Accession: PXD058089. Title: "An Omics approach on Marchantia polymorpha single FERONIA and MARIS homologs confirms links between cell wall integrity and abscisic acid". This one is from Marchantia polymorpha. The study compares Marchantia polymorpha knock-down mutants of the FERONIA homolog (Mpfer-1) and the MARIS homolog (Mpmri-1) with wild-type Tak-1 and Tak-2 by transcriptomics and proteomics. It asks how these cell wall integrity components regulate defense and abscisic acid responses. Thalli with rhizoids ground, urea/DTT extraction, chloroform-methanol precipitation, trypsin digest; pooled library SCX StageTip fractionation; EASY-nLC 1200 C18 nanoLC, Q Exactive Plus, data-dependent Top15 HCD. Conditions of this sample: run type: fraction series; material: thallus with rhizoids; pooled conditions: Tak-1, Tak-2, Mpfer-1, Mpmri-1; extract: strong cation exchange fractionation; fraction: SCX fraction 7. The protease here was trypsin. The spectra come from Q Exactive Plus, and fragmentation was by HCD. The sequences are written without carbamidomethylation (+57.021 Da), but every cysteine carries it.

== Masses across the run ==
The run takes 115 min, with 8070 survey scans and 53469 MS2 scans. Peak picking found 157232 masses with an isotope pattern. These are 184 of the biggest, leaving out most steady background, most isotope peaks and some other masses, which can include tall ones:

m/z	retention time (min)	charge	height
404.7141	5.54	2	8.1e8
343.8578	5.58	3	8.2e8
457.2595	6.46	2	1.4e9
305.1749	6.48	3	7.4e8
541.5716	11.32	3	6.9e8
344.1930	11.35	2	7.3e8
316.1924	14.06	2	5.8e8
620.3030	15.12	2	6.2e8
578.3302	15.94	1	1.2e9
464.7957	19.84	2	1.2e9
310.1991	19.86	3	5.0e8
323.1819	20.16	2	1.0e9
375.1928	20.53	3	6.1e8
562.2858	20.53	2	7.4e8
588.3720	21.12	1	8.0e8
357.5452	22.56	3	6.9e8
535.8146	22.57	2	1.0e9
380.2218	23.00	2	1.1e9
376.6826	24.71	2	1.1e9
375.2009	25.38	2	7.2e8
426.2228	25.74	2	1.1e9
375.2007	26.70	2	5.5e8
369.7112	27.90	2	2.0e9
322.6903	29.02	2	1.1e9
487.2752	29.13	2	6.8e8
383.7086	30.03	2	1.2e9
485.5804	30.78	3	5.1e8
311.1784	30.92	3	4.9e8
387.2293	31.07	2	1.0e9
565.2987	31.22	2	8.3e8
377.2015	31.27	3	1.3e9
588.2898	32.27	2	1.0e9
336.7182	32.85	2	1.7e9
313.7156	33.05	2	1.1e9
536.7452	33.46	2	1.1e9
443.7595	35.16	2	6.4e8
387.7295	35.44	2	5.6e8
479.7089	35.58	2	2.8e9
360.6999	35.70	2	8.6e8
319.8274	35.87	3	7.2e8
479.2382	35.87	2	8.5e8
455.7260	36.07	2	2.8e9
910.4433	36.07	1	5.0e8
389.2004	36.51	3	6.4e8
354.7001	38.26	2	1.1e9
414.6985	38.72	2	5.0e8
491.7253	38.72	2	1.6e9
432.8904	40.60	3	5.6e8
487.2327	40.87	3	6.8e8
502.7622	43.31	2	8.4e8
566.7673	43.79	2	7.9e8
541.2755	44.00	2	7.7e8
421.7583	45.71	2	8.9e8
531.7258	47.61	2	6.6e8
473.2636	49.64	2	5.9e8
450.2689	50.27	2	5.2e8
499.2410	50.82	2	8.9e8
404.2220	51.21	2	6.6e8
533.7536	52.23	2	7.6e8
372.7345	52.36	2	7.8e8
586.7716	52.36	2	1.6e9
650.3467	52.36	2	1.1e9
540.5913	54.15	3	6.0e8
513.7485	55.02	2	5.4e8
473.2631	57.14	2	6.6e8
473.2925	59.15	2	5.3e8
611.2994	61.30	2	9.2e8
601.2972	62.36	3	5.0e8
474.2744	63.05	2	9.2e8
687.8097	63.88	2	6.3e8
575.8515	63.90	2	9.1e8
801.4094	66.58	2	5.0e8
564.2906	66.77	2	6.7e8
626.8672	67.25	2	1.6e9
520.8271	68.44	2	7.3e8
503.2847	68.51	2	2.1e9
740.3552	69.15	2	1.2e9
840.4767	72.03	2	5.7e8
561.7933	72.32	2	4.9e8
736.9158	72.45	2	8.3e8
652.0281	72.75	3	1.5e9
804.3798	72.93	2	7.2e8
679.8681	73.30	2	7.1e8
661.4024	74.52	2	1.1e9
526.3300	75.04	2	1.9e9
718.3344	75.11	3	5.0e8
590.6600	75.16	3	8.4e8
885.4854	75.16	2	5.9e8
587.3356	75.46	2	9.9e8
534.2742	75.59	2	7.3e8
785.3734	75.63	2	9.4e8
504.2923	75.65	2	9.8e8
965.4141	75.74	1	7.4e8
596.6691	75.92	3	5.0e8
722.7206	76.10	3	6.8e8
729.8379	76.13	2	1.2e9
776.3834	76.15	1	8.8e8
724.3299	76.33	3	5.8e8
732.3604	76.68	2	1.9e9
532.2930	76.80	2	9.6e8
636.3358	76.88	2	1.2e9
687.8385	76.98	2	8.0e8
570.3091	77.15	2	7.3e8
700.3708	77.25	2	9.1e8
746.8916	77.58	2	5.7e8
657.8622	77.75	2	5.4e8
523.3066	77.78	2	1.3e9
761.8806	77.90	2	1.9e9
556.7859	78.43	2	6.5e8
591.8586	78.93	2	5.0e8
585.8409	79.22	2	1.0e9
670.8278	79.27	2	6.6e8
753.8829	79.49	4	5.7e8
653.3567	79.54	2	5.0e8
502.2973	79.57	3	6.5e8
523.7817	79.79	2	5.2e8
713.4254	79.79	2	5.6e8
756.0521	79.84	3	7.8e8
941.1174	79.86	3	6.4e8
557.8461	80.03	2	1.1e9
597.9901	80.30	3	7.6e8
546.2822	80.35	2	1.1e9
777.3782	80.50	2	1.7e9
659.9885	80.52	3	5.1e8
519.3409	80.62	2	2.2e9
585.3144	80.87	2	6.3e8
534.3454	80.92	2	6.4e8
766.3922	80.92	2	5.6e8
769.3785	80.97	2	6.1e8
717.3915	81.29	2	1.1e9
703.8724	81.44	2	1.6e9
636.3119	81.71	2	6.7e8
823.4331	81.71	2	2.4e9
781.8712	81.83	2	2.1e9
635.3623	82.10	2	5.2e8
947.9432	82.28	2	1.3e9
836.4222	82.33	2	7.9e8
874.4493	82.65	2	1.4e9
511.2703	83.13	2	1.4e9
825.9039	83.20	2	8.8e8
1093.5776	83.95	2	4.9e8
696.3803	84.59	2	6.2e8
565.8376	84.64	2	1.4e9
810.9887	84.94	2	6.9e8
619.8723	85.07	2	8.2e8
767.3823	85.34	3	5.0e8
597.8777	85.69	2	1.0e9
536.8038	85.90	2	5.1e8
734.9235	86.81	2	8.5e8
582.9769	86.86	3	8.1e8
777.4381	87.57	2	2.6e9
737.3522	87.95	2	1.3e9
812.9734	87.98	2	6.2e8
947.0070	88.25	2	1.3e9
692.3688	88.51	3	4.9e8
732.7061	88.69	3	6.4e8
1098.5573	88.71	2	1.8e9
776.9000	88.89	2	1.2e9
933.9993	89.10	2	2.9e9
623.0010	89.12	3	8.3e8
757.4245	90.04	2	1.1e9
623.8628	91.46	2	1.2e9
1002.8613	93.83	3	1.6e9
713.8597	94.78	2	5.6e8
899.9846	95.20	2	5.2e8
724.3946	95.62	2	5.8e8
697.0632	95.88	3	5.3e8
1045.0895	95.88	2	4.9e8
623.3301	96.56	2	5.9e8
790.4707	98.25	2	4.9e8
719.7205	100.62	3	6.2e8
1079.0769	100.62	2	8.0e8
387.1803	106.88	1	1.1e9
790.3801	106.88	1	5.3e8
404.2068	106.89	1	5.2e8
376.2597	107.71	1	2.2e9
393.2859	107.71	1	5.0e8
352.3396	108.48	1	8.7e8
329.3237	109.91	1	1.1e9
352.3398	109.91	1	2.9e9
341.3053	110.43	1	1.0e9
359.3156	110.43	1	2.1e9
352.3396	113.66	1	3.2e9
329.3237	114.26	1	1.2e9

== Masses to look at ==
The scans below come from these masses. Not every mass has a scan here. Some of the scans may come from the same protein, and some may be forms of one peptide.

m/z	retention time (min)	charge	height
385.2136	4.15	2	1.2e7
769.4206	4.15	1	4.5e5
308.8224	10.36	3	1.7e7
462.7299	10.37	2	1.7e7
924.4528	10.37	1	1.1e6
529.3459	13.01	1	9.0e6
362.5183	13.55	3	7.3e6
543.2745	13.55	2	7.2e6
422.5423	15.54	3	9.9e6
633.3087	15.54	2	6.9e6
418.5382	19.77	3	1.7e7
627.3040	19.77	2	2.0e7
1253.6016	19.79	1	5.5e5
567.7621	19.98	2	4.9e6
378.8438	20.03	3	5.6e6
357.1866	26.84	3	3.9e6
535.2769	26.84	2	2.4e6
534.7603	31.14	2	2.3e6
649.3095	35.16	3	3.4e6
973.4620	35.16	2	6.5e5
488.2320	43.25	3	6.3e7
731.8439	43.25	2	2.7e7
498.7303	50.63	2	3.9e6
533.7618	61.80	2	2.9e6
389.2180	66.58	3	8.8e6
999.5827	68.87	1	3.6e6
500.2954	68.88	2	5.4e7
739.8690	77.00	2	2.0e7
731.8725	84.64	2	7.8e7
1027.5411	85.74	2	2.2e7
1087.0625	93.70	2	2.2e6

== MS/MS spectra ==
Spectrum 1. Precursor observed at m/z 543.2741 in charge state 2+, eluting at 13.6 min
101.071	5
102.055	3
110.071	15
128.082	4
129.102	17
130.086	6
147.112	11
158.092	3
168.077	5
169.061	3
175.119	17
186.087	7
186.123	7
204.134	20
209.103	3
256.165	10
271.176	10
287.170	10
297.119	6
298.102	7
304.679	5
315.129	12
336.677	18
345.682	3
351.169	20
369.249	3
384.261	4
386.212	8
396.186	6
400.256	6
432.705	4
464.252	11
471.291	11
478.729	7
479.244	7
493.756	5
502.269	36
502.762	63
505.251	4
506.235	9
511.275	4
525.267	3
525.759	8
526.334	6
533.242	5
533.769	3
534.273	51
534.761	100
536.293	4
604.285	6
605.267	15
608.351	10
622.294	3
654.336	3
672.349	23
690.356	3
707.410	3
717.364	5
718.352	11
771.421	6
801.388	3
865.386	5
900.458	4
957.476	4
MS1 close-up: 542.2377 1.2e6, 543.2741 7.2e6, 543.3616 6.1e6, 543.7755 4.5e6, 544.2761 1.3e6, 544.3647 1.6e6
What each peak is: p-NH3++ at 534.761 | y6 at 672.349 | y2 at 204.134 | y3 at 351.169 | y6++ at 336.677 | y1-H2O at 129.102 | b6-NH3 at 605.267 | imm. H at 110.071 | b3 at 315.129 | y1 at 147.112 | y5-CH4SO at 471.291 | y4 at 464.252 | b7-NH3 at 718.352 | y3-CH4SO at 287.170 | y6-CH4SO at 608.351 | y7++ at 386.212 | y9++ at 479.244 | y2-H2O at 186.123 | b2 at 186.087 | b3-NH3 at 298.102 | y7 at 771.421 | y4-CH4SO at 400.256 | b4-H2O at 396.186 | y1-NH3 at 130.086 | b6-H2O at 604.285 | b3-H2O at 297.119 | y6-CH4SO++ at 304.679 | b8-NH3 at 865.386 | b7-H2O at 717.364 | b5-H2O at 533.242 | b2-H2O at 168.077 | a1 at 101.071 | b8-H2O++ at 432.705 | y8 at 900.458 | y9 at 957.476 | p-CH4SO++ at 511.275 | imm. E at 102.055 | a2 at 158.092 | b6 at 622.294 | int HA at 209.103 | b2-NH3 at 169.061
Top hit: QGEVHAIM(+15.99)GK [0.99]

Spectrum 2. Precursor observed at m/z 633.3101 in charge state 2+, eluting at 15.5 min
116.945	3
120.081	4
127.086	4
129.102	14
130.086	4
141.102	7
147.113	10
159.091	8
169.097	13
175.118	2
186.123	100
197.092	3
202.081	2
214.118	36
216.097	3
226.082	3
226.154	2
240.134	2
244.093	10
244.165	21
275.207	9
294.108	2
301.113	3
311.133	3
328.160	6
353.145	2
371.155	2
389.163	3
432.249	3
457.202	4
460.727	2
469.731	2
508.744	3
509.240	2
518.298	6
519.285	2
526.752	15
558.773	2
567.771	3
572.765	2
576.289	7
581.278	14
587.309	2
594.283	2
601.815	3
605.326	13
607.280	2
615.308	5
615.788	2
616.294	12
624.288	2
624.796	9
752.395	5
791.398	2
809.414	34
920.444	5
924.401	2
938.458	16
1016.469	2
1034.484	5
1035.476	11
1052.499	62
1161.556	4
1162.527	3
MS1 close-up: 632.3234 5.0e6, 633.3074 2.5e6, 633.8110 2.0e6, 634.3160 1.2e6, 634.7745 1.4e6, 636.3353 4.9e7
What each peak is: a2 at 186.123 | y10 at 1052.499 | b2 at 214.118 | y8 at 809.414 | y9 at 938.458 | y10++ at 526.752 | y1-H2O at 129.102 | y6 at 605.326 | y10-NH3 at 1035.476 | int NE at 244.093 | y1 at 147.113 | y2 at 275.207 | p-NH3++ at 624.796 | y11++ at 576.289 | y5 at 518.298 | b3 at 328.160 | y7 at 752.395 | y9-H2O at 920.444 | y10-H2O at 1034.484 | b4 at 457.202 | y1-NH3 at 130.086 | imm. F at 120.081 | b2-NH3 at 197.092 | b3-NH3 at 311.133 | int NEG at 301.113 | int NE-CO at 216.097 | int NE-H2O at 226.082 | y11-NH3++ at 567.771 | y9-H2O++ at 460.727 | y9++ at 469.731 | y8-H2O at 791.398 | int SGG at 202.081 | y6-H2O at 587.309
Top hit: NVNEGFSGGEKK [0.99]

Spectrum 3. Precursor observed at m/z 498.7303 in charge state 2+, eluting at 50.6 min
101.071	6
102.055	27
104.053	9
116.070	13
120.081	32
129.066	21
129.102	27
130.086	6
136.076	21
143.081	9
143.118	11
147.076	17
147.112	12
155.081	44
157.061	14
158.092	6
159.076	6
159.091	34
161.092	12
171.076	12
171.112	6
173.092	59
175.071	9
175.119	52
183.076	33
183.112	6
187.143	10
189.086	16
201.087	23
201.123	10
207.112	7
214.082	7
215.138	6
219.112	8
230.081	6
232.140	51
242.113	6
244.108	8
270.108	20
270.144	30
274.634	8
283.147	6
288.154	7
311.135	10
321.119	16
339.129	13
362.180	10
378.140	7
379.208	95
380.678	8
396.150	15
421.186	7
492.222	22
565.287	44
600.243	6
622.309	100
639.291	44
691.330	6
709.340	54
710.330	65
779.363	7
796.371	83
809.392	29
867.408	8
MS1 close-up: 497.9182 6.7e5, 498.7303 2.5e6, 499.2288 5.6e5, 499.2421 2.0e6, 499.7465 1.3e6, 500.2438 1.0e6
What each peak is: y5 at 622.309 | y3 at 379.208 | y7 at 796.371 | a2 at 173.092 | y6 at 709.340 | y1 at 175.119 | y2 at 232.140 | y4 at 565.287 | imm. W at 159.091 | b2-H2O at 183.076 | imm. F at 120.081 | a1 at 102.055 | b2 at 201.087 | b3-H2O at 270.108 | int SS-CO at 147.076 | int SS-H2O at 157.061 | y3-NH3 at 362.180 | int SS at 175.071 | int GW at 244.108 | y4-NH3++ at 274.634 | y8 at 867.408 | y6-H2O at 691.330 | int AS at 159.076 | y1-NH3 at 158.092 | y4++ at 283.147 | b6-H2O at 600.243
Top hit: EASSGWFGR [0.99]
Further peaks fit a co-eluting peptide: STVAFAMDR, 2+, precursor 499.24. Ions: b2 at 189.086 | b3 at 288.154 | y3 at 421.186 | y4 at 492.222 | y5 at 639.291 | y6 at 710.330 | y7 at 809.392

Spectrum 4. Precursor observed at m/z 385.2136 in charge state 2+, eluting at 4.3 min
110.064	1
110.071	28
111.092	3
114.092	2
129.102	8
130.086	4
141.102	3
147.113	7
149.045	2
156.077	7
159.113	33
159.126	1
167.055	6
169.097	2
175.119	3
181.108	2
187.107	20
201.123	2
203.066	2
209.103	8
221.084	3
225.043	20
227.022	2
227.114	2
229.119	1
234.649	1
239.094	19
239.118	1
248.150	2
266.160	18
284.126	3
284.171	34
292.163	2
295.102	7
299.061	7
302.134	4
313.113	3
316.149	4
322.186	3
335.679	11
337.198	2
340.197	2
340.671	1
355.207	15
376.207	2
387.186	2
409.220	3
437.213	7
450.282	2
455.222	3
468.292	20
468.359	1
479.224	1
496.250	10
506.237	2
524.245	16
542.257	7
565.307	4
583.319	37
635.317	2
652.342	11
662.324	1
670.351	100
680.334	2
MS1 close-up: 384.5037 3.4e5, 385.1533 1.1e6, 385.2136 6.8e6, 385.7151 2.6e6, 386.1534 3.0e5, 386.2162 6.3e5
What each peak is: y6 at 670.351 | y5 at 583.319 | y2 at 284.171 | a2 at 159.113 | imm. H at 110.071 | y4 at 468.292 | b2 at 187.107 | y2-H2O at 266.160 | y3 at 355.207 | y6++ at 335.679 | y6-H2O at 652.342 | int AH at 209.103 | y1-H2O at 129.102 | y1 at 147.113 | int DLAH at 437.213 | y1-NH3 at 130.086 | y5-H2O at 565.307 | b3 at 302.134 | int SDL at 316.149 | int LAH at 322.186 | b3-H2O at 284.126 | int SDLA at 387.186 | int SD at 203.066 | y3-H2O at 337.198 | int AH-CO at 181.108 | y4-H2O at 450.282 | p-H2O++ at 376.207 | y5++ at 292.163 | b2-H2O at 169.097 | int DL-CO at 201.123 | y4++ at 234.649 | int DL at 229.119
Top hit: VSDLAHK [0.98]

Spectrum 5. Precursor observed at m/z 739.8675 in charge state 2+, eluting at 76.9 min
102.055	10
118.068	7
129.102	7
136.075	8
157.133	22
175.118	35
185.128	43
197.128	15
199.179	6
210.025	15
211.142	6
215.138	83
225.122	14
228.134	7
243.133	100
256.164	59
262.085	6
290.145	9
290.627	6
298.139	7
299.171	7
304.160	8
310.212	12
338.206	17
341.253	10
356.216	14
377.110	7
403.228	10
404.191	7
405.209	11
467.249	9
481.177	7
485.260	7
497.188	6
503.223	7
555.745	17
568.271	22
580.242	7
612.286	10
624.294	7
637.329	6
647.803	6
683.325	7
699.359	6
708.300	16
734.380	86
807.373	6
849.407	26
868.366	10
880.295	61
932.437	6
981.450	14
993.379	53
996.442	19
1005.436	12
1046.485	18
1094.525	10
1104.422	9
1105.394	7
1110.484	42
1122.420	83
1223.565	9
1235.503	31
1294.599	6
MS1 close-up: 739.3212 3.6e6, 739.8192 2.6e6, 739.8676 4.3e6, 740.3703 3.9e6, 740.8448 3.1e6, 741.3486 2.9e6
What each peak is: y6 at 734.380 | b3 at 256.164 | b2 at 185.128 | y9 at 1110.484 | y1 at 175.118 | y7 at 849.407 | a2 at 157.133 | y8 at 996.442 | y9-CH4SO at 1046.485 | y9++ at 555.745 | y3 at 403.228 | y10++ at 612.286 | y10 at 1223.565 | y2 at 290.145 | y12++ at 683.325 | int NM(+15.99)D at 377.110 | int ALN at 299.171 | y11++ at 647.803 | y8-CH4SO at 932.437 | y11 at 1294.599 | y5 at 637.329
Top hit: LAALNM(+15.99)DPSFLDR [0.99]

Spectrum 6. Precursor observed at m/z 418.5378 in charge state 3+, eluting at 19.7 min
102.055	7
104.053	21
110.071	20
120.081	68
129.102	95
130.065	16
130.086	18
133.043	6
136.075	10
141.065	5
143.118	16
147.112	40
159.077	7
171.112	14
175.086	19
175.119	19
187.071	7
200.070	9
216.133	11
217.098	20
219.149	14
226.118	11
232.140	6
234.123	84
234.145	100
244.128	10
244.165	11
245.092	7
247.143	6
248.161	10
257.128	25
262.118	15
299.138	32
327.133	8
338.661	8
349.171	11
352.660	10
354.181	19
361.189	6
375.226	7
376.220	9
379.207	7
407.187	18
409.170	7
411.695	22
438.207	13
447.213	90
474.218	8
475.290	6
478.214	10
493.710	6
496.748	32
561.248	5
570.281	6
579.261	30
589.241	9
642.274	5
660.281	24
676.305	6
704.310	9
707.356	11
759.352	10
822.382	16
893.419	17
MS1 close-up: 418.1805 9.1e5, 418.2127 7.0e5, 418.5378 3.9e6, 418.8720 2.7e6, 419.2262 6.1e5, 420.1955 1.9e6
What each peak is: y2 at 234.145 | y1-H2O at 129.102 | y8++ at 447.213 | a2 at 234.123 | imm. F at 120.081 | y1 at 147.112 | y9++ at 496.748 | y5 at 579.261 | y7++ at 411.695 | y6++ at 354.181 | y1-NH3 at 130.086 | y8 at 893.419 | int VA-CO at 143.118 | y7 at 822.382 | b2 at 262.118 | int FV-CO at 219.149 | int VA at 171.112 | y8-H2O++ at 438.207 | y2-H2O at 216.133 | y3 at 349.171 | y6 at 707.356 | int DK at 244.128 | y4 at 478.214 | int DKTE at 474.218 | int AD-CO at 159.077 | b2-NH3 at 245.092 | int AD at 187.071 | imm. E at 102.055 | y10++ at 570.281 | int FV at 247.143 | b3 at 361.189 | y5-H2O at 561.248
Top hit: NFVADKTEDSK [0.99]

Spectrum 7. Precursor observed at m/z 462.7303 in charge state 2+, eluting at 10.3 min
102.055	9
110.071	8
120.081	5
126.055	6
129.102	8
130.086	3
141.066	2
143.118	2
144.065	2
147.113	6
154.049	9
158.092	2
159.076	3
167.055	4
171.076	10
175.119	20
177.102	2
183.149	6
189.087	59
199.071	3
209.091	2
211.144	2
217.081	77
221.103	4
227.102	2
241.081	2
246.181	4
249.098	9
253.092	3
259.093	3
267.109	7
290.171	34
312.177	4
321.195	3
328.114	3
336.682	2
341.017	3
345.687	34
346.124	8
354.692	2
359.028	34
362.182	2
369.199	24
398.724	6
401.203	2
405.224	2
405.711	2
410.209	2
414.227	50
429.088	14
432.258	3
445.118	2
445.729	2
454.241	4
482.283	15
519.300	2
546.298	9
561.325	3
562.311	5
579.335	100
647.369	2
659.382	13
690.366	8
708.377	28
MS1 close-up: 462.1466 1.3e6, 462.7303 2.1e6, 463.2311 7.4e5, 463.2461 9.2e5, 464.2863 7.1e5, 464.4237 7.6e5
What each peak is: y5 at 579.335 | b2 at 217.081 | a2 at 189.087 | y5++ at 290.171 | y6-H2O++ at 345.687 | y6 at 708.377 | y3 at 369.199 | y1 at 175.119 | y4 at 482.283 | imm. E at 102.055 | imm. H at 110.071 | b3 at 346.124 | y6-H2O at 690.366 | int PL-CO at 183.149 | y5-NH3 at 562.311 | y2 at 312.177 | b2-H2O at 199.071 | int EE at 259.093 | b3-H2O at 328.114 | y7-H2O++ at 410.209 | int PLGH at 405.224 | int EP-H2O at 209.091 | int EE-H2O at 241.081 | int EP at 227.102 | y6++ at 354.692 | int PL at 211.144 | y1-NH3 at 158.092
Top hit: SEEPLGHR [0.99]

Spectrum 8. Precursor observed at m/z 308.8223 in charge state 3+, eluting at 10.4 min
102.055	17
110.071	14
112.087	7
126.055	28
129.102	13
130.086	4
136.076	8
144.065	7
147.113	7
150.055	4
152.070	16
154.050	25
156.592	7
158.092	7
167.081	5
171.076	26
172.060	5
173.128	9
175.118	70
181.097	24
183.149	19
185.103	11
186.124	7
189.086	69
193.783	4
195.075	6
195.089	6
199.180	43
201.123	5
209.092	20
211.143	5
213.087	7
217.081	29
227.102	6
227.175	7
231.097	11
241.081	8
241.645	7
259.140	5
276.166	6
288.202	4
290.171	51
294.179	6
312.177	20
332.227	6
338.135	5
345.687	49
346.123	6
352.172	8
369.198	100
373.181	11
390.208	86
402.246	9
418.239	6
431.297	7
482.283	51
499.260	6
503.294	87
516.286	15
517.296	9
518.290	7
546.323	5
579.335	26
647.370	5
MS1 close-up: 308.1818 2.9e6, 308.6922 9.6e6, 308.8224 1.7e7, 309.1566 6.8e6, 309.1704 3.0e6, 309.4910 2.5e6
Same neutral mass as scan 7, in a different charge state and at about the same time. Shared peaks include scan 7's b2, b3, y1, y2, y3, y4, y5 and y5++.
What each peak is: y3 at 369.198 | y1 at 175.118 | a2 at 189.086 | y5++ at 290.171 | y4 at 482.283 | y6-H2O++ at 345.687 | b2 at 217.081 | y5 at 579.335 | int EP-H2O at 209.092 | y2 at 312.177 | int PL-CO at 183.149 | imm. E at 102.055 | imm. H at 110.071 | y3++ at 185.103 | y3-NH3 at 352.172 | y2++ at 156.592 | y1-NH3 at 158.092 | y4++ at 241.645 | imm. R-NH3 at 112.087 | int EP at 227.102 | int GH at 195.089 | b3 at 346.123 | int PL at 211.143 | y5+++ at 193.783
Top hit: SEEPLGHR [0.99]

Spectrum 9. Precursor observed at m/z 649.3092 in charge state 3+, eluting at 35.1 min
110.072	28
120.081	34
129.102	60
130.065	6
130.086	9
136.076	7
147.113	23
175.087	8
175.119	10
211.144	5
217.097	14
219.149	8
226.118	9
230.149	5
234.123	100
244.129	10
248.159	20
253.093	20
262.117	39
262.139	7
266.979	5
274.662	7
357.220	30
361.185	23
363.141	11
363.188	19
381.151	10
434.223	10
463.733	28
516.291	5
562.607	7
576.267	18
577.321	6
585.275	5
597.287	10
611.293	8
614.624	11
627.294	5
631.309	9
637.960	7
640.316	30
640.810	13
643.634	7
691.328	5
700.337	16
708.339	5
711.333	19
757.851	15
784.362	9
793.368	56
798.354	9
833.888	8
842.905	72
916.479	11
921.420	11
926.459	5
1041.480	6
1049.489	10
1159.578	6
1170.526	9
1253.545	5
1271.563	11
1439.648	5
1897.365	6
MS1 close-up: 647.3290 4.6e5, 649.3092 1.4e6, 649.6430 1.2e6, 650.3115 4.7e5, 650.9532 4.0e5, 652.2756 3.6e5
Compared with scan 6, this peptide measures about 692.31 Da heavier. Shared peaks include scan 6's b2, b3 and y1. Shifted by that mass, divided by the ion's charge: scan 6's y2 to 926.459 (y8 here), y3 to 1041.480 (y9 here), y4 to 1170.526 (y10 here), y5 to 1271.563 (y11 here), y6++ to 700.337 (y12++ here).
What each peak is: a2 at 234.123 | b15++ at 842.905 | y1-H2O at 129.102 | y14++ at 793.368 | b2 at 262.117 | imm. F at 120.081 | y8++ at 463.733 | y1 at 147.113 | b3 at 361.185 | y3 at 363.188 | y6 at 711.333 | y12++ at 700.337 | y13++ at 757.851 | y11 at 1271.563 | y2-H2O at 244.129 | y5 at 597.287 | y4 at 434.223 | y14-H2O++ at 784.362 | y10 at 1170.526 | y1-NH3 at 130.086 | b15-H2O++ at 833.888 | y16+++ at 611.293 | p-NH3+++ at 643.634 | imm. Y at 136.076 | y2 at 262.139 | y9 at 1041.480 | y8 at 926.459 | int KT at 230.149 | y11-H2O++ at 627.294 | y12-H2O++ at 691.328 | y11-H2O at 1253.545
Top hit: NFVADKTEDSKNYATDK [0.99]

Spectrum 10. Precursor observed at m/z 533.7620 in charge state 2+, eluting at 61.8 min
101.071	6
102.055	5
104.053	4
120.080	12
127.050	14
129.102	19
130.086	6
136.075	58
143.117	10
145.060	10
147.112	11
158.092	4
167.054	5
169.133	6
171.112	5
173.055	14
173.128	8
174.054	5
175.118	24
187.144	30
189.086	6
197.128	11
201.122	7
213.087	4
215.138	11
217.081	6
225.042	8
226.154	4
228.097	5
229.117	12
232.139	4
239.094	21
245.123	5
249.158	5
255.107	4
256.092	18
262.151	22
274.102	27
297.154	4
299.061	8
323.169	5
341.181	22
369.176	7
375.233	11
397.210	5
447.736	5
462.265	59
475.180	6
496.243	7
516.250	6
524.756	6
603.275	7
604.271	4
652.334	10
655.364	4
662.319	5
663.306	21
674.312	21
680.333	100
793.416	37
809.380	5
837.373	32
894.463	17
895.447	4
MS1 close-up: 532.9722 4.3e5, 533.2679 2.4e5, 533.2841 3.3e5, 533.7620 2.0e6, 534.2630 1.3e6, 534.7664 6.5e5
What each peak is: y5 at 680.333 | y4 at 462.265 | y6 at 793.416 | int TL-CO at 187.144 | b3 at 274.102 | y1 at 175.118 | y2 at 262.151 | y5-NH3 at 663.306 | b3-H2O at 256.092 | y7 at 894.463 | b2 at 173.055 | y3 at 375.233 | int TL-H2O at 197.128 | int TL at 215.138 | a2 at 145.060 | int SI-CO at 173.128 | y8-H2O++ at 496.243 | int SI at 201.122 | b4-H2O at 369.176 | int DT at 217.081 | int DT-CO at 189.086 | p-H2O++ at 524.756 | y5-H2O at 662.319 | y6++ at 397.210 | y2-NH3 at 245.123 | y7++ at 447.736 | y1-NH3 at 158.092
Top hit: GDTLW(+31.99)SISR [0.90]

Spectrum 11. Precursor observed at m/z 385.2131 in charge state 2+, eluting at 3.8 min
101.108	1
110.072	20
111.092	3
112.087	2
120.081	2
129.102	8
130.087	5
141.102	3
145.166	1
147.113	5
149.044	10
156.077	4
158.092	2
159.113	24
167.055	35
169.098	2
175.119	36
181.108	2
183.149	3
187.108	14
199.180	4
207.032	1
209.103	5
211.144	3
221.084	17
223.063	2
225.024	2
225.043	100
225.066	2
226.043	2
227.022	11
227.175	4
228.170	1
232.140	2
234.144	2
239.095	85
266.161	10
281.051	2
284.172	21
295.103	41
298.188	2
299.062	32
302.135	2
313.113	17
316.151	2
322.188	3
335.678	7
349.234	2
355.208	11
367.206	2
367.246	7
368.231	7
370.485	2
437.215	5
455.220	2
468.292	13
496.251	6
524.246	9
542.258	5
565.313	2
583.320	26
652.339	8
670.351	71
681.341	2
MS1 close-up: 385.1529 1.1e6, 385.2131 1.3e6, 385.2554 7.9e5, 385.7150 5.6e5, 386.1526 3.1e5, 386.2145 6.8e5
Same precursor as scan 4. The peaks in common include scan 4's b3, y1, y2, y3, y4, y5, y6 and y6++.
What each peak is: y6 at 670.351 | y5 at 583.320 | a2 at 159.113 | y2 at 284.172 | imm. H at 110.072 | b2 at 187.108 | y4 at 468.292 | y3 at 355.208 | y2-H2O at 266.161 | y6-H2O at 652.339 | y1-H2O at 129.102 | y6++ at 335.678 | int DLAH at 437.215 | y1 at 147.113 | y1-NH3 at 130.087 | int LAH at 322.188 | int SDL at 316.151 | b3 at 302.135 | y5-H2O at 565.313 | b2-H2O at 169.098 | imm. K at 101.108
Top hit: VSDLAHK [0.98]

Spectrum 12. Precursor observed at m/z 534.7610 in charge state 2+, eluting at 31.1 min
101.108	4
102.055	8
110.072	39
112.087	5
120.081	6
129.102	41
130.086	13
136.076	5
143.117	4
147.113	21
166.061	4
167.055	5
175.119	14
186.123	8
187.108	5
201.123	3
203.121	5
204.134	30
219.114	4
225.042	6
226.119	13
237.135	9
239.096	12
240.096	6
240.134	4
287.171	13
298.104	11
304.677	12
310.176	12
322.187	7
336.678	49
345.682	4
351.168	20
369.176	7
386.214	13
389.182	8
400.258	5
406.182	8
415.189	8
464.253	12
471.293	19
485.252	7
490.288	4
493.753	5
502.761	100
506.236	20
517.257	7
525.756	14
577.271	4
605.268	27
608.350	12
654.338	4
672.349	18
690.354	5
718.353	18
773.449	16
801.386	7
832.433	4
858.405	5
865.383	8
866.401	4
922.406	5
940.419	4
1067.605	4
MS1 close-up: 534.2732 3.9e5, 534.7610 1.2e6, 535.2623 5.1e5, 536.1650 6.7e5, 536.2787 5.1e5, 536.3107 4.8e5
Relative to scan 1, the neutral mass is about 17.03 Da lighter. Recurring here: that scan's y1, y2, y3, y4, y6, y6++ and y7++. Moved by the same mass: that scan's b3 to 298.104, b6 to 605.268.
What each peak is: p-CH4SO++ at 502.761 | y6++ at 336.678 | y1-H2O at 129.102 | imm. H at 110.072 | y2 at 204.134 | b6 at 605.268 | y1 at 147.113 | y3 at 351.168 | y5-CH4SO at 471.293 | b7 at 718.353 | y6 at 672.349 | p-H2O++ at 525.756 | y1-NH3 at 130.086 | y3-CH4SO at 287.171 | y7++ at 386.214 | y6-CH4SO at 608.350 | y4 at 464.253 | y6-CH4SO++ at 304.677 | b3 at 298.104 | imm. E at 102.055 | b8 at 865.383 | y2-H2O at 186.123 | int AIM(+15.99)G at 389.182 | int HAI at 322.187 | b8-CH4SO at 801.386 | b9 at 922.406 | a7 at 690.354 | y2-NH3 at 187.108 | y4-CH4SO at 400.258 | b9-CH4SO at 858.405 | a6 at 577.271 | imm. K at 101.108
Top hit: (-17.03)-QGEVHAIM(+15.99)GK [0.99]

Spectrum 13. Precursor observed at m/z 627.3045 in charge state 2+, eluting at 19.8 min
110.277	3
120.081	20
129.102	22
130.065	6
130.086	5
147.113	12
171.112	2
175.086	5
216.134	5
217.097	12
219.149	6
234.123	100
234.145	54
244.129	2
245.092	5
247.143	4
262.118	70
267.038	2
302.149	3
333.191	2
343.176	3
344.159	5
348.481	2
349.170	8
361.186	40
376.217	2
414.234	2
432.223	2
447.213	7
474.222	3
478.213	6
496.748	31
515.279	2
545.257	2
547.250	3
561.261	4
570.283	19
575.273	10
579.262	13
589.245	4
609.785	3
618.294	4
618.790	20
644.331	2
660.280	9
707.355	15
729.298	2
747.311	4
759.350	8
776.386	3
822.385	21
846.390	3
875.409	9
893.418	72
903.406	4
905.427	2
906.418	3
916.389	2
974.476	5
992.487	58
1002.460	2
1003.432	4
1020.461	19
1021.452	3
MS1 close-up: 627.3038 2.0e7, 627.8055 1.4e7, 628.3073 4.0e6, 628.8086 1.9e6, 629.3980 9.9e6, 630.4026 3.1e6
Same neutral mass as scan 6, in a different charge state and at about the same time. Shared peaks include scan 6's y4, y5, y6, y7, y8, y8++, y9++ and y10++.
What each peak is: a2 at 234.123 | y8 at 893.418 | b2 at 262.118 | y9 at 992.487 | y2 at 234.145 | b3 at 361.186 | y9++ at 496.748 | y1-H2O at 129.102 | y7 at 822.385 | imm. F at 120.081 | p-NH3++ at 618.790 | y10++ at 570.283 | b9 at 1020.461 | y6 at 707.355 | y5 at 579.262 | y1 at 147.113 | y8-H2O at 875.409 | y3 at 349.170 | y8++ at 447.213 | int FV-CO at 219.149 | y4 at 478.213 | y9-H2O at 974.476 | y2-H2O at 216.134 | y1-NH3 at 130.086 | b3-NH3 at 344.159 | b2-NH3 at 245.092 | p-H2O++ at 618.294 | int FV at 247.143 | b9-NH3 at 1003.432 | b5 at 547.250 | b3-H2O at 343.176 | b7 at 776.386 | b4 at 432.223 | int VADK at 414.234 | a3 at 333.191 | int VA at 171.112 | int DK at 244.129 | b9-H2O at 1002.460 | b8 at 905.427
Top hit: NFVADKTEDSK [0.99]

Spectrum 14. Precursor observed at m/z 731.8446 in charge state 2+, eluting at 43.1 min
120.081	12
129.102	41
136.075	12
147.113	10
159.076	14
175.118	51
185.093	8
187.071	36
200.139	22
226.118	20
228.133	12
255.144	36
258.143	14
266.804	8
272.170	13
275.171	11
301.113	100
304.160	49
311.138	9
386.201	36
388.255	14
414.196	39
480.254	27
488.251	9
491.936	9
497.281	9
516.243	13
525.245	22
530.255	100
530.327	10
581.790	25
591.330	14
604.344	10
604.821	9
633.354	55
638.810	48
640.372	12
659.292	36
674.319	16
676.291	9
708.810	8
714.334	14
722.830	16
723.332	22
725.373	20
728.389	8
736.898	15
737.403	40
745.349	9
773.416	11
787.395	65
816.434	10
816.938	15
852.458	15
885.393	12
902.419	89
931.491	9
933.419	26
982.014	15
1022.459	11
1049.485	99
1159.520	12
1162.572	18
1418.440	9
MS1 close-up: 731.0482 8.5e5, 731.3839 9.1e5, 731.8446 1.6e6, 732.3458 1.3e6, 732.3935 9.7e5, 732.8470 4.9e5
What each peak is: y4 at 530.255 | b3 at 301.113 | y8 at 1049.485 | y7 at 902.419 | y6 at 787.395 | y1 at 175.118 | y2 at 304.160 | y10++ at 638.810 | b4 at 414.196 | y5 at 659.292 | b2 at 187.071 | a4 at 386.201 | b8 at 933.419 | y9++ at 581.790 | p-NH3++ at 723.332 | int NL-CO at 200.139 | y8++ at 525.245 | y9 at 1162.572 | p-H2O++ at 722.830 | a2 at 159.076 | int KE at 258.143 | y8-H2O++ at 516.243 | int NL at 228.133 | imm. F at 120.081 | y7-NH3 at 885.393 | b10 at 1159.520 | b6 at 676.291
Top hit: GENLFDKEPEER [0.99]

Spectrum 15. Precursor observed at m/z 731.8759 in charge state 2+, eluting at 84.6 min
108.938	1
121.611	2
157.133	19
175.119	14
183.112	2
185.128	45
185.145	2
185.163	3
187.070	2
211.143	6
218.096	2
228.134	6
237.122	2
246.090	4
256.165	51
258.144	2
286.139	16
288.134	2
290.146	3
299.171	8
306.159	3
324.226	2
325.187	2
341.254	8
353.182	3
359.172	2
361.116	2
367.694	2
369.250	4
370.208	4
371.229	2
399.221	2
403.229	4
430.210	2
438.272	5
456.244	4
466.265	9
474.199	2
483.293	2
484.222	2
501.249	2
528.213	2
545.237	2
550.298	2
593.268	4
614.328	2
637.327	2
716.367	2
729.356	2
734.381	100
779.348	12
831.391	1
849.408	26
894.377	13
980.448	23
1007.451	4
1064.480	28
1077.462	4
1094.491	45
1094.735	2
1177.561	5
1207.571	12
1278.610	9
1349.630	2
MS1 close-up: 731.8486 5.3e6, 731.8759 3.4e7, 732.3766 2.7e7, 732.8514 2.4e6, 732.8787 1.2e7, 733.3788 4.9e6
Relative to scan 5, the neutral mass is about 15.98 Da lighter. The peaks in common include that scan's b2, b3, y1, y2, y3, y5, y6 and y7. Moved by the same mass: that scan's y8 to 980.448, y9 to 1094.491, y10 to 1207.571, y11 to 1278.610.
What each peak is: y6 at 734.381 | b3 at 256.165 | y9 at 1094.491 | b2 at 185.128 | y7 at 849.408 | y8 at 980.448 | a2 at 157.133 | y1 at 175.119 | y10 at 1207.571 | b5-NH3 at 466.265 | y11 at 1278.610 | a4 at 341.254 | int ALN at 299.171 | int LN at 228.134 | y9-NH3 at 1077.462 | b4 at 369.250 | int AALN at 370.208 | int NM at 246.090 | y3 at 403.229 | y2 at 290.146 | int NMD at 361.116 | y5 at 637.327 | b7 at 729.356 | int NM-CO at 218.096 | y6-H2O at 716.367 | y6++ at 367.694 | b6 at 614.328 | b5 at 483.293 | int LNMD at 474.199 | int LNM at 359.172 | int ALNM at 430.210 | y4 at 550.298 | y7-H2O at 831.391
Top hit: LAALNMDPSFLDR [0.90]
Further peaks fit a co-eluting peptide: ADVIGLDWGTEMR, 2+, precursor 731.85. Ions: b2 at 187.070 | b3 at 286.139 | y2 at 306.159 | b4 at 399.221 | b5 at 456.244 | y5 at 593.268 | y6 at 779.348 | y7 at 894.377 | y9 at 1064.480 | y10 at 1177.561

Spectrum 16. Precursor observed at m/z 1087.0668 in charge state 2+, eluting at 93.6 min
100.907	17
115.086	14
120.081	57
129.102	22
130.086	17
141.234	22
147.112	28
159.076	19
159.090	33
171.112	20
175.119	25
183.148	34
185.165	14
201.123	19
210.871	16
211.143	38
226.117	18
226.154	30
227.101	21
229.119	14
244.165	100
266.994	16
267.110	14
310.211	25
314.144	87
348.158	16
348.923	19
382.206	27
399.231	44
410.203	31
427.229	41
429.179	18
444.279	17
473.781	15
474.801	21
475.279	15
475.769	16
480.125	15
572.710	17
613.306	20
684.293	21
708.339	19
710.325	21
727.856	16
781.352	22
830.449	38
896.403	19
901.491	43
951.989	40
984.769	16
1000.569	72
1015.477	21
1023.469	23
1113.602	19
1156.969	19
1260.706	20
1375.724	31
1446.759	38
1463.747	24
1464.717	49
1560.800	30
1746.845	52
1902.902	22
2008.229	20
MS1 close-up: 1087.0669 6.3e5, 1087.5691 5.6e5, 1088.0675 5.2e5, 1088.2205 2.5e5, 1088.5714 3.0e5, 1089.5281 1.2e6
What each peak is: y2 at 244.165 | b4 at 314.144 | y10 at 1000.569 | imm. F at 120.081 | a5 at 399.231 | y9 at 901.491 | b5 at 427.229 | y8 at 830.449 | y14 at 1446.759 | int IP at 211.143 | int IP-CO at 183.148 | imm. W at 159.090 | b5-NH3 at 410.203 | y13 at 1375.724 | y15 at 1560.800 | y2-H2O at 226.154 | y1 at 147.112 | b8-NH3 at 781.352 | y1-H2O at 129.102 | b7-NH3 at 710.325 | int GI at 171.112 | y12 at 1260.706 | b6 at 613.306 | int IS at 201.123 | b9-NH3 at 896.403 | y1-NH3 at 130.086 | y4 at 444.279 | a2 at 115.086
Top hit: AANGIWNADFIVAGDTISIPK [0.99]

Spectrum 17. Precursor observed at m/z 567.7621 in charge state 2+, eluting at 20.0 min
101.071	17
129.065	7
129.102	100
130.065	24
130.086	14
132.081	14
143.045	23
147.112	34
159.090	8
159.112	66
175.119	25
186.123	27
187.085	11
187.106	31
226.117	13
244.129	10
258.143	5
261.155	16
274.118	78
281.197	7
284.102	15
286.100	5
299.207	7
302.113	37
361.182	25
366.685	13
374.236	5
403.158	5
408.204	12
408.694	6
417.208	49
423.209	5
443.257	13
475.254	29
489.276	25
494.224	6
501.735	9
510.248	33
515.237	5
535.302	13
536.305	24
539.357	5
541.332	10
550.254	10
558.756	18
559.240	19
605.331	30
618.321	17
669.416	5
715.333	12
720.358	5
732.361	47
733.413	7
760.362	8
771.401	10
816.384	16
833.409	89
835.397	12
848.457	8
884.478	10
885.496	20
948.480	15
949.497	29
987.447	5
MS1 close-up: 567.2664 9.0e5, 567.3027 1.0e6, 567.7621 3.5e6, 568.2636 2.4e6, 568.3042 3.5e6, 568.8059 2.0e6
What each peak is: y7 at 833.409 | a2 at 274.118 | y7++ at 417.208 | y6 at 732.361 | b2 at 302.113 | y8++ at 510.248 | int KG at 186.123 | y1 at 175.119 | y4 at 489.276 | y3 at 361.182 | p-H2O++ at 558.756 | y5 at 618.321 | y7-NH3 at 816.384 | b2-H2O at 284.102 | y6++ at 366.685 | y7-H2O++ at 408.204 | y6-NH3 at 715.333 | y8-NH3++ at 501.735 | imm. W at 159.090 | y7-NH3++ at 408.694 | int EK at 258.143 | b3 at 403.158
Top hit: DWTNEKGER [0.99]

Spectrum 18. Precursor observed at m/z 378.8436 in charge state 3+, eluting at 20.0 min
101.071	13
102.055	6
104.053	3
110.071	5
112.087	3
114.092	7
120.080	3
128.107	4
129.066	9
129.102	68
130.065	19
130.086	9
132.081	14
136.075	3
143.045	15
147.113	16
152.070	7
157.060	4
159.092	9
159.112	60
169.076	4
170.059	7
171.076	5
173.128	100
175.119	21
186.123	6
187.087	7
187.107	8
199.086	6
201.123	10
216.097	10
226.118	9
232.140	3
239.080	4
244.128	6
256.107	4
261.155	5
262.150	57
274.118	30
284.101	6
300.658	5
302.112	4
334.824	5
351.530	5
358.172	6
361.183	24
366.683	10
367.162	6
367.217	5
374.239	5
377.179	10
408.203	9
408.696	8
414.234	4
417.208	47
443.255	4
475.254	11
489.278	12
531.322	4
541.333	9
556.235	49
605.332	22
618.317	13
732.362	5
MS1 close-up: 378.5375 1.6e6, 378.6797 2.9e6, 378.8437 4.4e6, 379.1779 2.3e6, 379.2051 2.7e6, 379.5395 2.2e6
The same neutral mass as scan 17, at another charge and at about the same time. The peaks in common include that scan's b2, y1, y3, y4, y5, y6, y6++ and y7++.
What each peak is: y7++ at 417.208 | a2 at 274.118 | y3 at 361.183 | y1 at 175.119 | y5 at 618.317 | y4 at 489.278 | y6++ at 366.683 | y7-H2O++ at 408.203 | imm. W at 159.092 | y7-NH3++ at 408.696 | y6-NH3++ at 358.172 | imm. E at 102.055 | b2-H2O at 284.101 | y6 at 732.362 | y5-H2O++ at 300.658 | b2 at 302.112 | imm. R-NH3 at 112.087
Top hit: DWTNEKGER [0.99]

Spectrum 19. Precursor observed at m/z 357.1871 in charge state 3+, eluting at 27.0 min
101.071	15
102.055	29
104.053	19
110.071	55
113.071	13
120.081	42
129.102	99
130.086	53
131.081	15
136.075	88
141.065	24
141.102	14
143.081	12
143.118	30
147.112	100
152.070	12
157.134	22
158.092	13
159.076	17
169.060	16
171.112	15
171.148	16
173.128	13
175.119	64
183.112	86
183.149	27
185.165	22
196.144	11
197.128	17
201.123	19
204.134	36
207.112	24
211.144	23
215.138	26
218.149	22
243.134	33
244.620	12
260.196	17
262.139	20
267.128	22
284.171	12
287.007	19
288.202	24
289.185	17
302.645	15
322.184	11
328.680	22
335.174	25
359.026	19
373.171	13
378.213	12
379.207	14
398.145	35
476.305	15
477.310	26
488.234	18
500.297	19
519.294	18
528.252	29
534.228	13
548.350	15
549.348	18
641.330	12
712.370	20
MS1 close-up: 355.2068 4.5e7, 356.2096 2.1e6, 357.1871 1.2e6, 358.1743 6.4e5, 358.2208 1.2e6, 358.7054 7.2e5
Against scan 1, this peptide measures about 15.99 Da lighter. Shared peaks include that scan's y1 and y2. Moved by the same mass, divided by the ion's charge: that scan's y3 to 335.174, y6++ to 328.680, y7++ to 378.213.
What each peak is: y1 at 147.112 | y1-H2O at 129.102 | imm. H at 110.071 | y1-NH3 at 130.086 | y2 at 204.134 | imm. E at 102.055 | y3 at 335.174 | b5-H2O++ at 267.128 | y6++ at 328.680 | imm. M at 104.053 | y5 at 519.294 | b2-NH3 at 169.060 | b6-H2O++ at 302.645 | a1 at 101.071 | a2 at 158.092 | b5-NH3 at 534.228 | y7++ at 378.213 | int HAI at 322.184
Top hit: QGEVHAIMGK [0.99]

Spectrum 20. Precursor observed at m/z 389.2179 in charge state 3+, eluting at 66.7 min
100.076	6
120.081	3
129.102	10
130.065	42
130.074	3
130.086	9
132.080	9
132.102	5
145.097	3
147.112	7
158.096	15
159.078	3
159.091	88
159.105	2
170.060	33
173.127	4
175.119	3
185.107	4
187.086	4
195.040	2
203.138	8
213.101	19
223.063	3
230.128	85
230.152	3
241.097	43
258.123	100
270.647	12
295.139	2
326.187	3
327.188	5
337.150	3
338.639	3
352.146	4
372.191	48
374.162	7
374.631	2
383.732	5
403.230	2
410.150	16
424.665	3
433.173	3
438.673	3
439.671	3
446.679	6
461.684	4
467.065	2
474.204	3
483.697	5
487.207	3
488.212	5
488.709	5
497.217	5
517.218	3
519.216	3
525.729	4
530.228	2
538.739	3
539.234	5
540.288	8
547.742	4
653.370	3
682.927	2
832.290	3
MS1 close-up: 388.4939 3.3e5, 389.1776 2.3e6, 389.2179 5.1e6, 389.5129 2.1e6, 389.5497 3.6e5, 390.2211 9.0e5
What each peak is: no ion series assigned
Top hit: none found

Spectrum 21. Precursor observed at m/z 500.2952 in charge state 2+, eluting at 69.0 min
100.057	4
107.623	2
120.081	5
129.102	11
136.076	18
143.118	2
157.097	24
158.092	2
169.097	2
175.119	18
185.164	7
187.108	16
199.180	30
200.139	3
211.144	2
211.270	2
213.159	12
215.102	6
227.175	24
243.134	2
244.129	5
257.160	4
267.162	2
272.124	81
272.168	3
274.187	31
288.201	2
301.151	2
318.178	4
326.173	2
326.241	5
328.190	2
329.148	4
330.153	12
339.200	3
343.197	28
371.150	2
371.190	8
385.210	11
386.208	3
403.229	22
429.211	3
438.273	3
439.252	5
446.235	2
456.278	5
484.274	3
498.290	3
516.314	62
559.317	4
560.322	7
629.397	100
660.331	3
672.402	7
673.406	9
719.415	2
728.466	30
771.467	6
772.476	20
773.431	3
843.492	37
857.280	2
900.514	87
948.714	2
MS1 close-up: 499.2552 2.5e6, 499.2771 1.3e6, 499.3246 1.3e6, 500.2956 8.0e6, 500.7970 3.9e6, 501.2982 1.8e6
What each peak is: y5 at 629.397 | y8 at 900.514 | b3 at 272.124 | y4 at 516.314 | y7 at 843.492 | y2 at 274.187 | y6 at 728.466 | int LL-CO at 199.180 | a4 at 343.197 | int LL at 227.175 | b2 at 157.097 | y3 at 403.229 | y1 at 175.119 | int DV-CO at 187.108 | int VL at 213.159 | int GDVL at 385.210 | a2 at 129.102 | b4 at 371.190 | int VL-CO at 185.164 | int DV at 215.102 | int VLL at 326.241 | a3 at 244.129 | a5 at 456.278 | y2-NH3 at 257.160 | b5 at 484.274 | y1-NH3 at 158.092 | int LE at 243.134
Top hit: VGDVLLEVR [0.99]

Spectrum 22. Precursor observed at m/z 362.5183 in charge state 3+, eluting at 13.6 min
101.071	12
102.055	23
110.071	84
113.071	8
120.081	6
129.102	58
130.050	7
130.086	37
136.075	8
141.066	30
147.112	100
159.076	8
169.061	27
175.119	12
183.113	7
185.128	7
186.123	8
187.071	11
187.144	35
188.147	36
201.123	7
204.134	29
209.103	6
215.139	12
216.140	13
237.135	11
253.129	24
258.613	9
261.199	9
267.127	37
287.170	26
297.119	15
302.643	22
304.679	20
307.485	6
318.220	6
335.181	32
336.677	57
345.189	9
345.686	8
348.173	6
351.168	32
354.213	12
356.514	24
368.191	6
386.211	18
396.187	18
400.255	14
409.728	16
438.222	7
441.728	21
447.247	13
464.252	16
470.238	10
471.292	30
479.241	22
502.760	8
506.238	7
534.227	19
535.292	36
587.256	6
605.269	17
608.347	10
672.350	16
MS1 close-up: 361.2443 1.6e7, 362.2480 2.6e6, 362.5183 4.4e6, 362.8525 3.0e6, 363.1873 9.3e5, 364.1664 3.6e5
The same neutral mass as scan 1, in a different charge state and at about the same time. Shared peaks include scan 1's y1, y2, y3, y4, y6, y6++, y7++ and y9++.
What each peak is: y1 at 147.112 | imm. H at 110.071 | y1-H2O at 129.102 | y6++ at 336.677 | b5-H2O++ at 267.127 | y1-NH3 at 130.086 | y5 at 535.292 | y3 at 351.168 | y5-CH4SO at 471.292 | y2 at 204.134 | b2-NH3 at 169.061 | y3-CH4SO at 287.170 | p-H2O+++ at 356.514 | imm. E at 102.055 | y9++ at 479.241 | b6-H2O++ at 302.643 | y8-H2O++ at 441.728 | y6-CH4SO++ at 304.679 | b5-NH3 at 534.227 | b4-H2O at 396.187 | y7++ at 386.211 | b6-NH3 at 605.269 | y4 at 464.252 | y6 at 672.350 | b3-H2O at 297.119 | y4-CH4SO at 400.255 | y9-CH4SO++ at 447.247 | y7-CH4SO++ at 354.213 | a1 at 101.071 | int VH at 237.135 | int GE at 187.071 | y6-CH4SO at 608.347 | y9-H2O++ at 470.238 | int GE-CO at 159.076 | y2-H2O at 186.123 | int AI at 185.128 | int HA at 209.103 | b7++ at 368.191
Top hit: QGEVHAIM(+15.99)GK [0.99]

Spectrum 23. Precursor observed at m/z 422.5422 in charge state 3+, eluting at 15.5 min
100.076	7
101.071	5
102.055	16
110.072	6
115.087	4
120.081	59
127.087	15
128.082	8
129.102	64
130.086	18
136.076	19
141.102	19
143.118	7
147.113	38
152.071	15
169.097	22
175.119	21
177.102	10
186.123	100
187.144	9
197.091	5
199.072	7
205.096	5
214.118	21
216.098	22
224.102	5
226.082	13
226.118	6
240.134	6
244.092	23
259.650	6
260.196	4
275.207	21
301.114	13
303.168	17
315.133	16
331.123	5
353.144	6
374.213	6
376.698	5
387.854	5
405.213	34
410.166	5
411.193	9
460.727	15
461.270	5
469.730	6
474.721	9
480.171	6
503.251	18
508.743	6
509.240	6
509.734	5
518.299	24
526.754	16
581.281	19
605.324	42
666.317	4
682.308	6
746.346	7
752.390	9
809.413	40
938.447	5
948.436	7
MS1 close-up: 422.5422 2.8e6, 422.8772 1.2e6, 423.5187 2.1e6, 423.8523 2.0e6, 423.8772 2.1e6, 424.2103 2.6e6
The same neutral mass as scan 2, at another charge and at about the same time. Recurring here: scan 2's y1, y2, y6, y7, y8, y9, y9++ and y10++.
What each peak is: a2 at 186.123 | y1-H2O at 129.102 | imm. F at 120.081 | y6 at 605.324 | y8 at 809.413 | y1 at 147.113 | y8++ at 405.213 | int NE at 244.092 | int NE-CO at 216.098 | b2 at 214.118 | y2 at 275.207 | y1-NH3 at 130.086 | y6++ at 303.168 | imm. E at 102.055 | y10++ at 526.754 | y9-H2O++ at 460.727 | int NE-H2O at 226.082 | int NEG at 301.114 | int GF-CO at 177.102 | y7 at 752.390 | y5++ at 259.650 | y9++ at 469.730 | int SGGE at 331.123 | y9 at 938.447 | int GF at 205.096 | b2-NH3 at 197.091 | y4 at 461.270 | y7++ at 376.698
Top hit: NVNEGFSGGEKK [0.99]

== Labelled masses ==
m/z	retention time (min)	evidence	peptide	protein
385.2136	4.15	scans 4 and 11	VSDLAHK	LysM domain-containing protein (A0A176VVJ9)
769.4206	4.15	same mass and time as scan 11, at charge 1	VSDLAHK	LysM domain-containing protein (A0A176VVJ9)
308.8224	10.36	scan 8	SEEPLGHR	LysM domain-containing protein (A0A176VVJ9)
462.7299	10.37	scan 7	SEEPLGHR	LysM domain-containing protein (A0A176VVJ9)
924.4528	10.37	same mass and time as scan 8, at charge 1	SEEPLGHR	LysM domain-containing protein (A0A176VVJ9)
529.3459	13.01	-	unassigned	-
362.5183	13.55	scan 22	QGEVHAIM(+15.99)GK	ABC transporter domain-containing protein (A0A176W6Z8)
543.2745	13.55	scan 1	QGEVHAIM(+15.99)GK	ABC transporter domain-containing protein (A0A176W6Z8)
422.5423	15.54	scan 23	NVNEGFSGGEKK	ABC transporter domain-containing protein (A0A176W6Z8)
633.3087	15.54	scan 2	NVNEGFSGGEKK	ABC transporter domain-containing protein (A0A176W6Z8)
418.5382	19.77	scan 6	NFVADKTEDSK	LysM domain-containing protein (A0A176VVJ9)
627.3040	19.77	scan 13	NFVADKTEDSK	LysM domain-containing protein (A0A176VVJ9)
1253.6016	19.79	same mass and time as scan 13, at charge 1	NFVADKTEDSK	LysM domain-containing protein (A0A176VVJ9)
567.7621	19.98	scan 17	DWTNEKGER	LysM domain-containing protein (A0A176VVJ9)
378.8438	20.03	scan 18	DWTNEKGER	LysM domain-containing protein (A0A176VVJ9)
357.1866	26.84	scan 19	QGEVHAIMGK	ABC transporter domain-containing protein (A0A176W6Z8)
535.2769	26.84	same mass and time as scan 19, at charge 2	QGEVHAIMGK	ABC transporter domain-containing protein (A0A176W6Z8)
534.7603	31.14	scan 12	(-17.03)-QGEVHAIM(+15.99)GK	ABC transporter domain-containing protein (A0A176W6Z8)
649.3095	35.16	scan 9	NFVADKTEDSKNYATDK	LysM domain-containing protein (A0A176VVJ9)
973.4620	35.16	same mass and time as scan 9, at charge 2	NFVADKTEDSKNYATDK	LysM domain-containing protein (A0A176VVJ9)
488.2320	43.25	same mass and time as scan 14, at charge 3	GENLFDKEPEER	ABC transporter domain-containing protein (A0A176W6Z8)
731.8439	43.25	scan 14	GENLFDKEPEER	ABC transporter domain-containing protein (A0A176W6Z8)
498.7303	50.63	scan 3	EASSGWFGR	LysM domain-containing protein (A0A176VVJ9)
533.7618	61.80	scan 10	GDTLW(+31.99)SISR	LysM domain-containing protein (A0A176VVJ9)
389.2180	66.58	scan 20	unassigned	-
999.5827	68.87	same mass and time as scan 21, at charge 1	VGDVLLEVR	ABC transporter domain-containing protein (A0A176W6Z8)
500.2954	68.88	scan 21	VGDVLLEVR	ABC transporter domain-containing protein (A0A176W6Z8)
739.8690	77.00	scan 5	LAALNM(+15.99)DPSFLDR	ABC transporter domain-containing protein (A0A176W6Z8)
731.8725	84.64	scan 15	LAALNMDPSFLDR	ABC transporter domain-containing protein (A0A176W6Z8)
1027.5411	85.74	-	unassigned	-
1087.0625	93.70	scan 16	AANGIWNADFIVAGDTISIPK	LysM domain-containing protein (A0A176VVJ9)

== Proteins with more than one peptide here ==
- Scans 1, 2, 5, 12, 14, 15, 19, 21, 22 and 23: 5 peptides of ABC transporter domain-containing protein (AXG93_638s1440, A0A176W6Z8). These scans cover residues 105-113, 136-145, 174-185 and 238-262 of its 358 residues.
- Scans 3, 4, 6, 7, 8, 9, 10, 11, 13, 16, 17 and 18: 8 peptides of LysM domain-containing protein (AXG93_4443s1020, A0A176VVJ9). These scans cover residues 52-59, 124-132, 168-184, 190-198, 294-300, 329-337 and 348-368 of its 368 residues.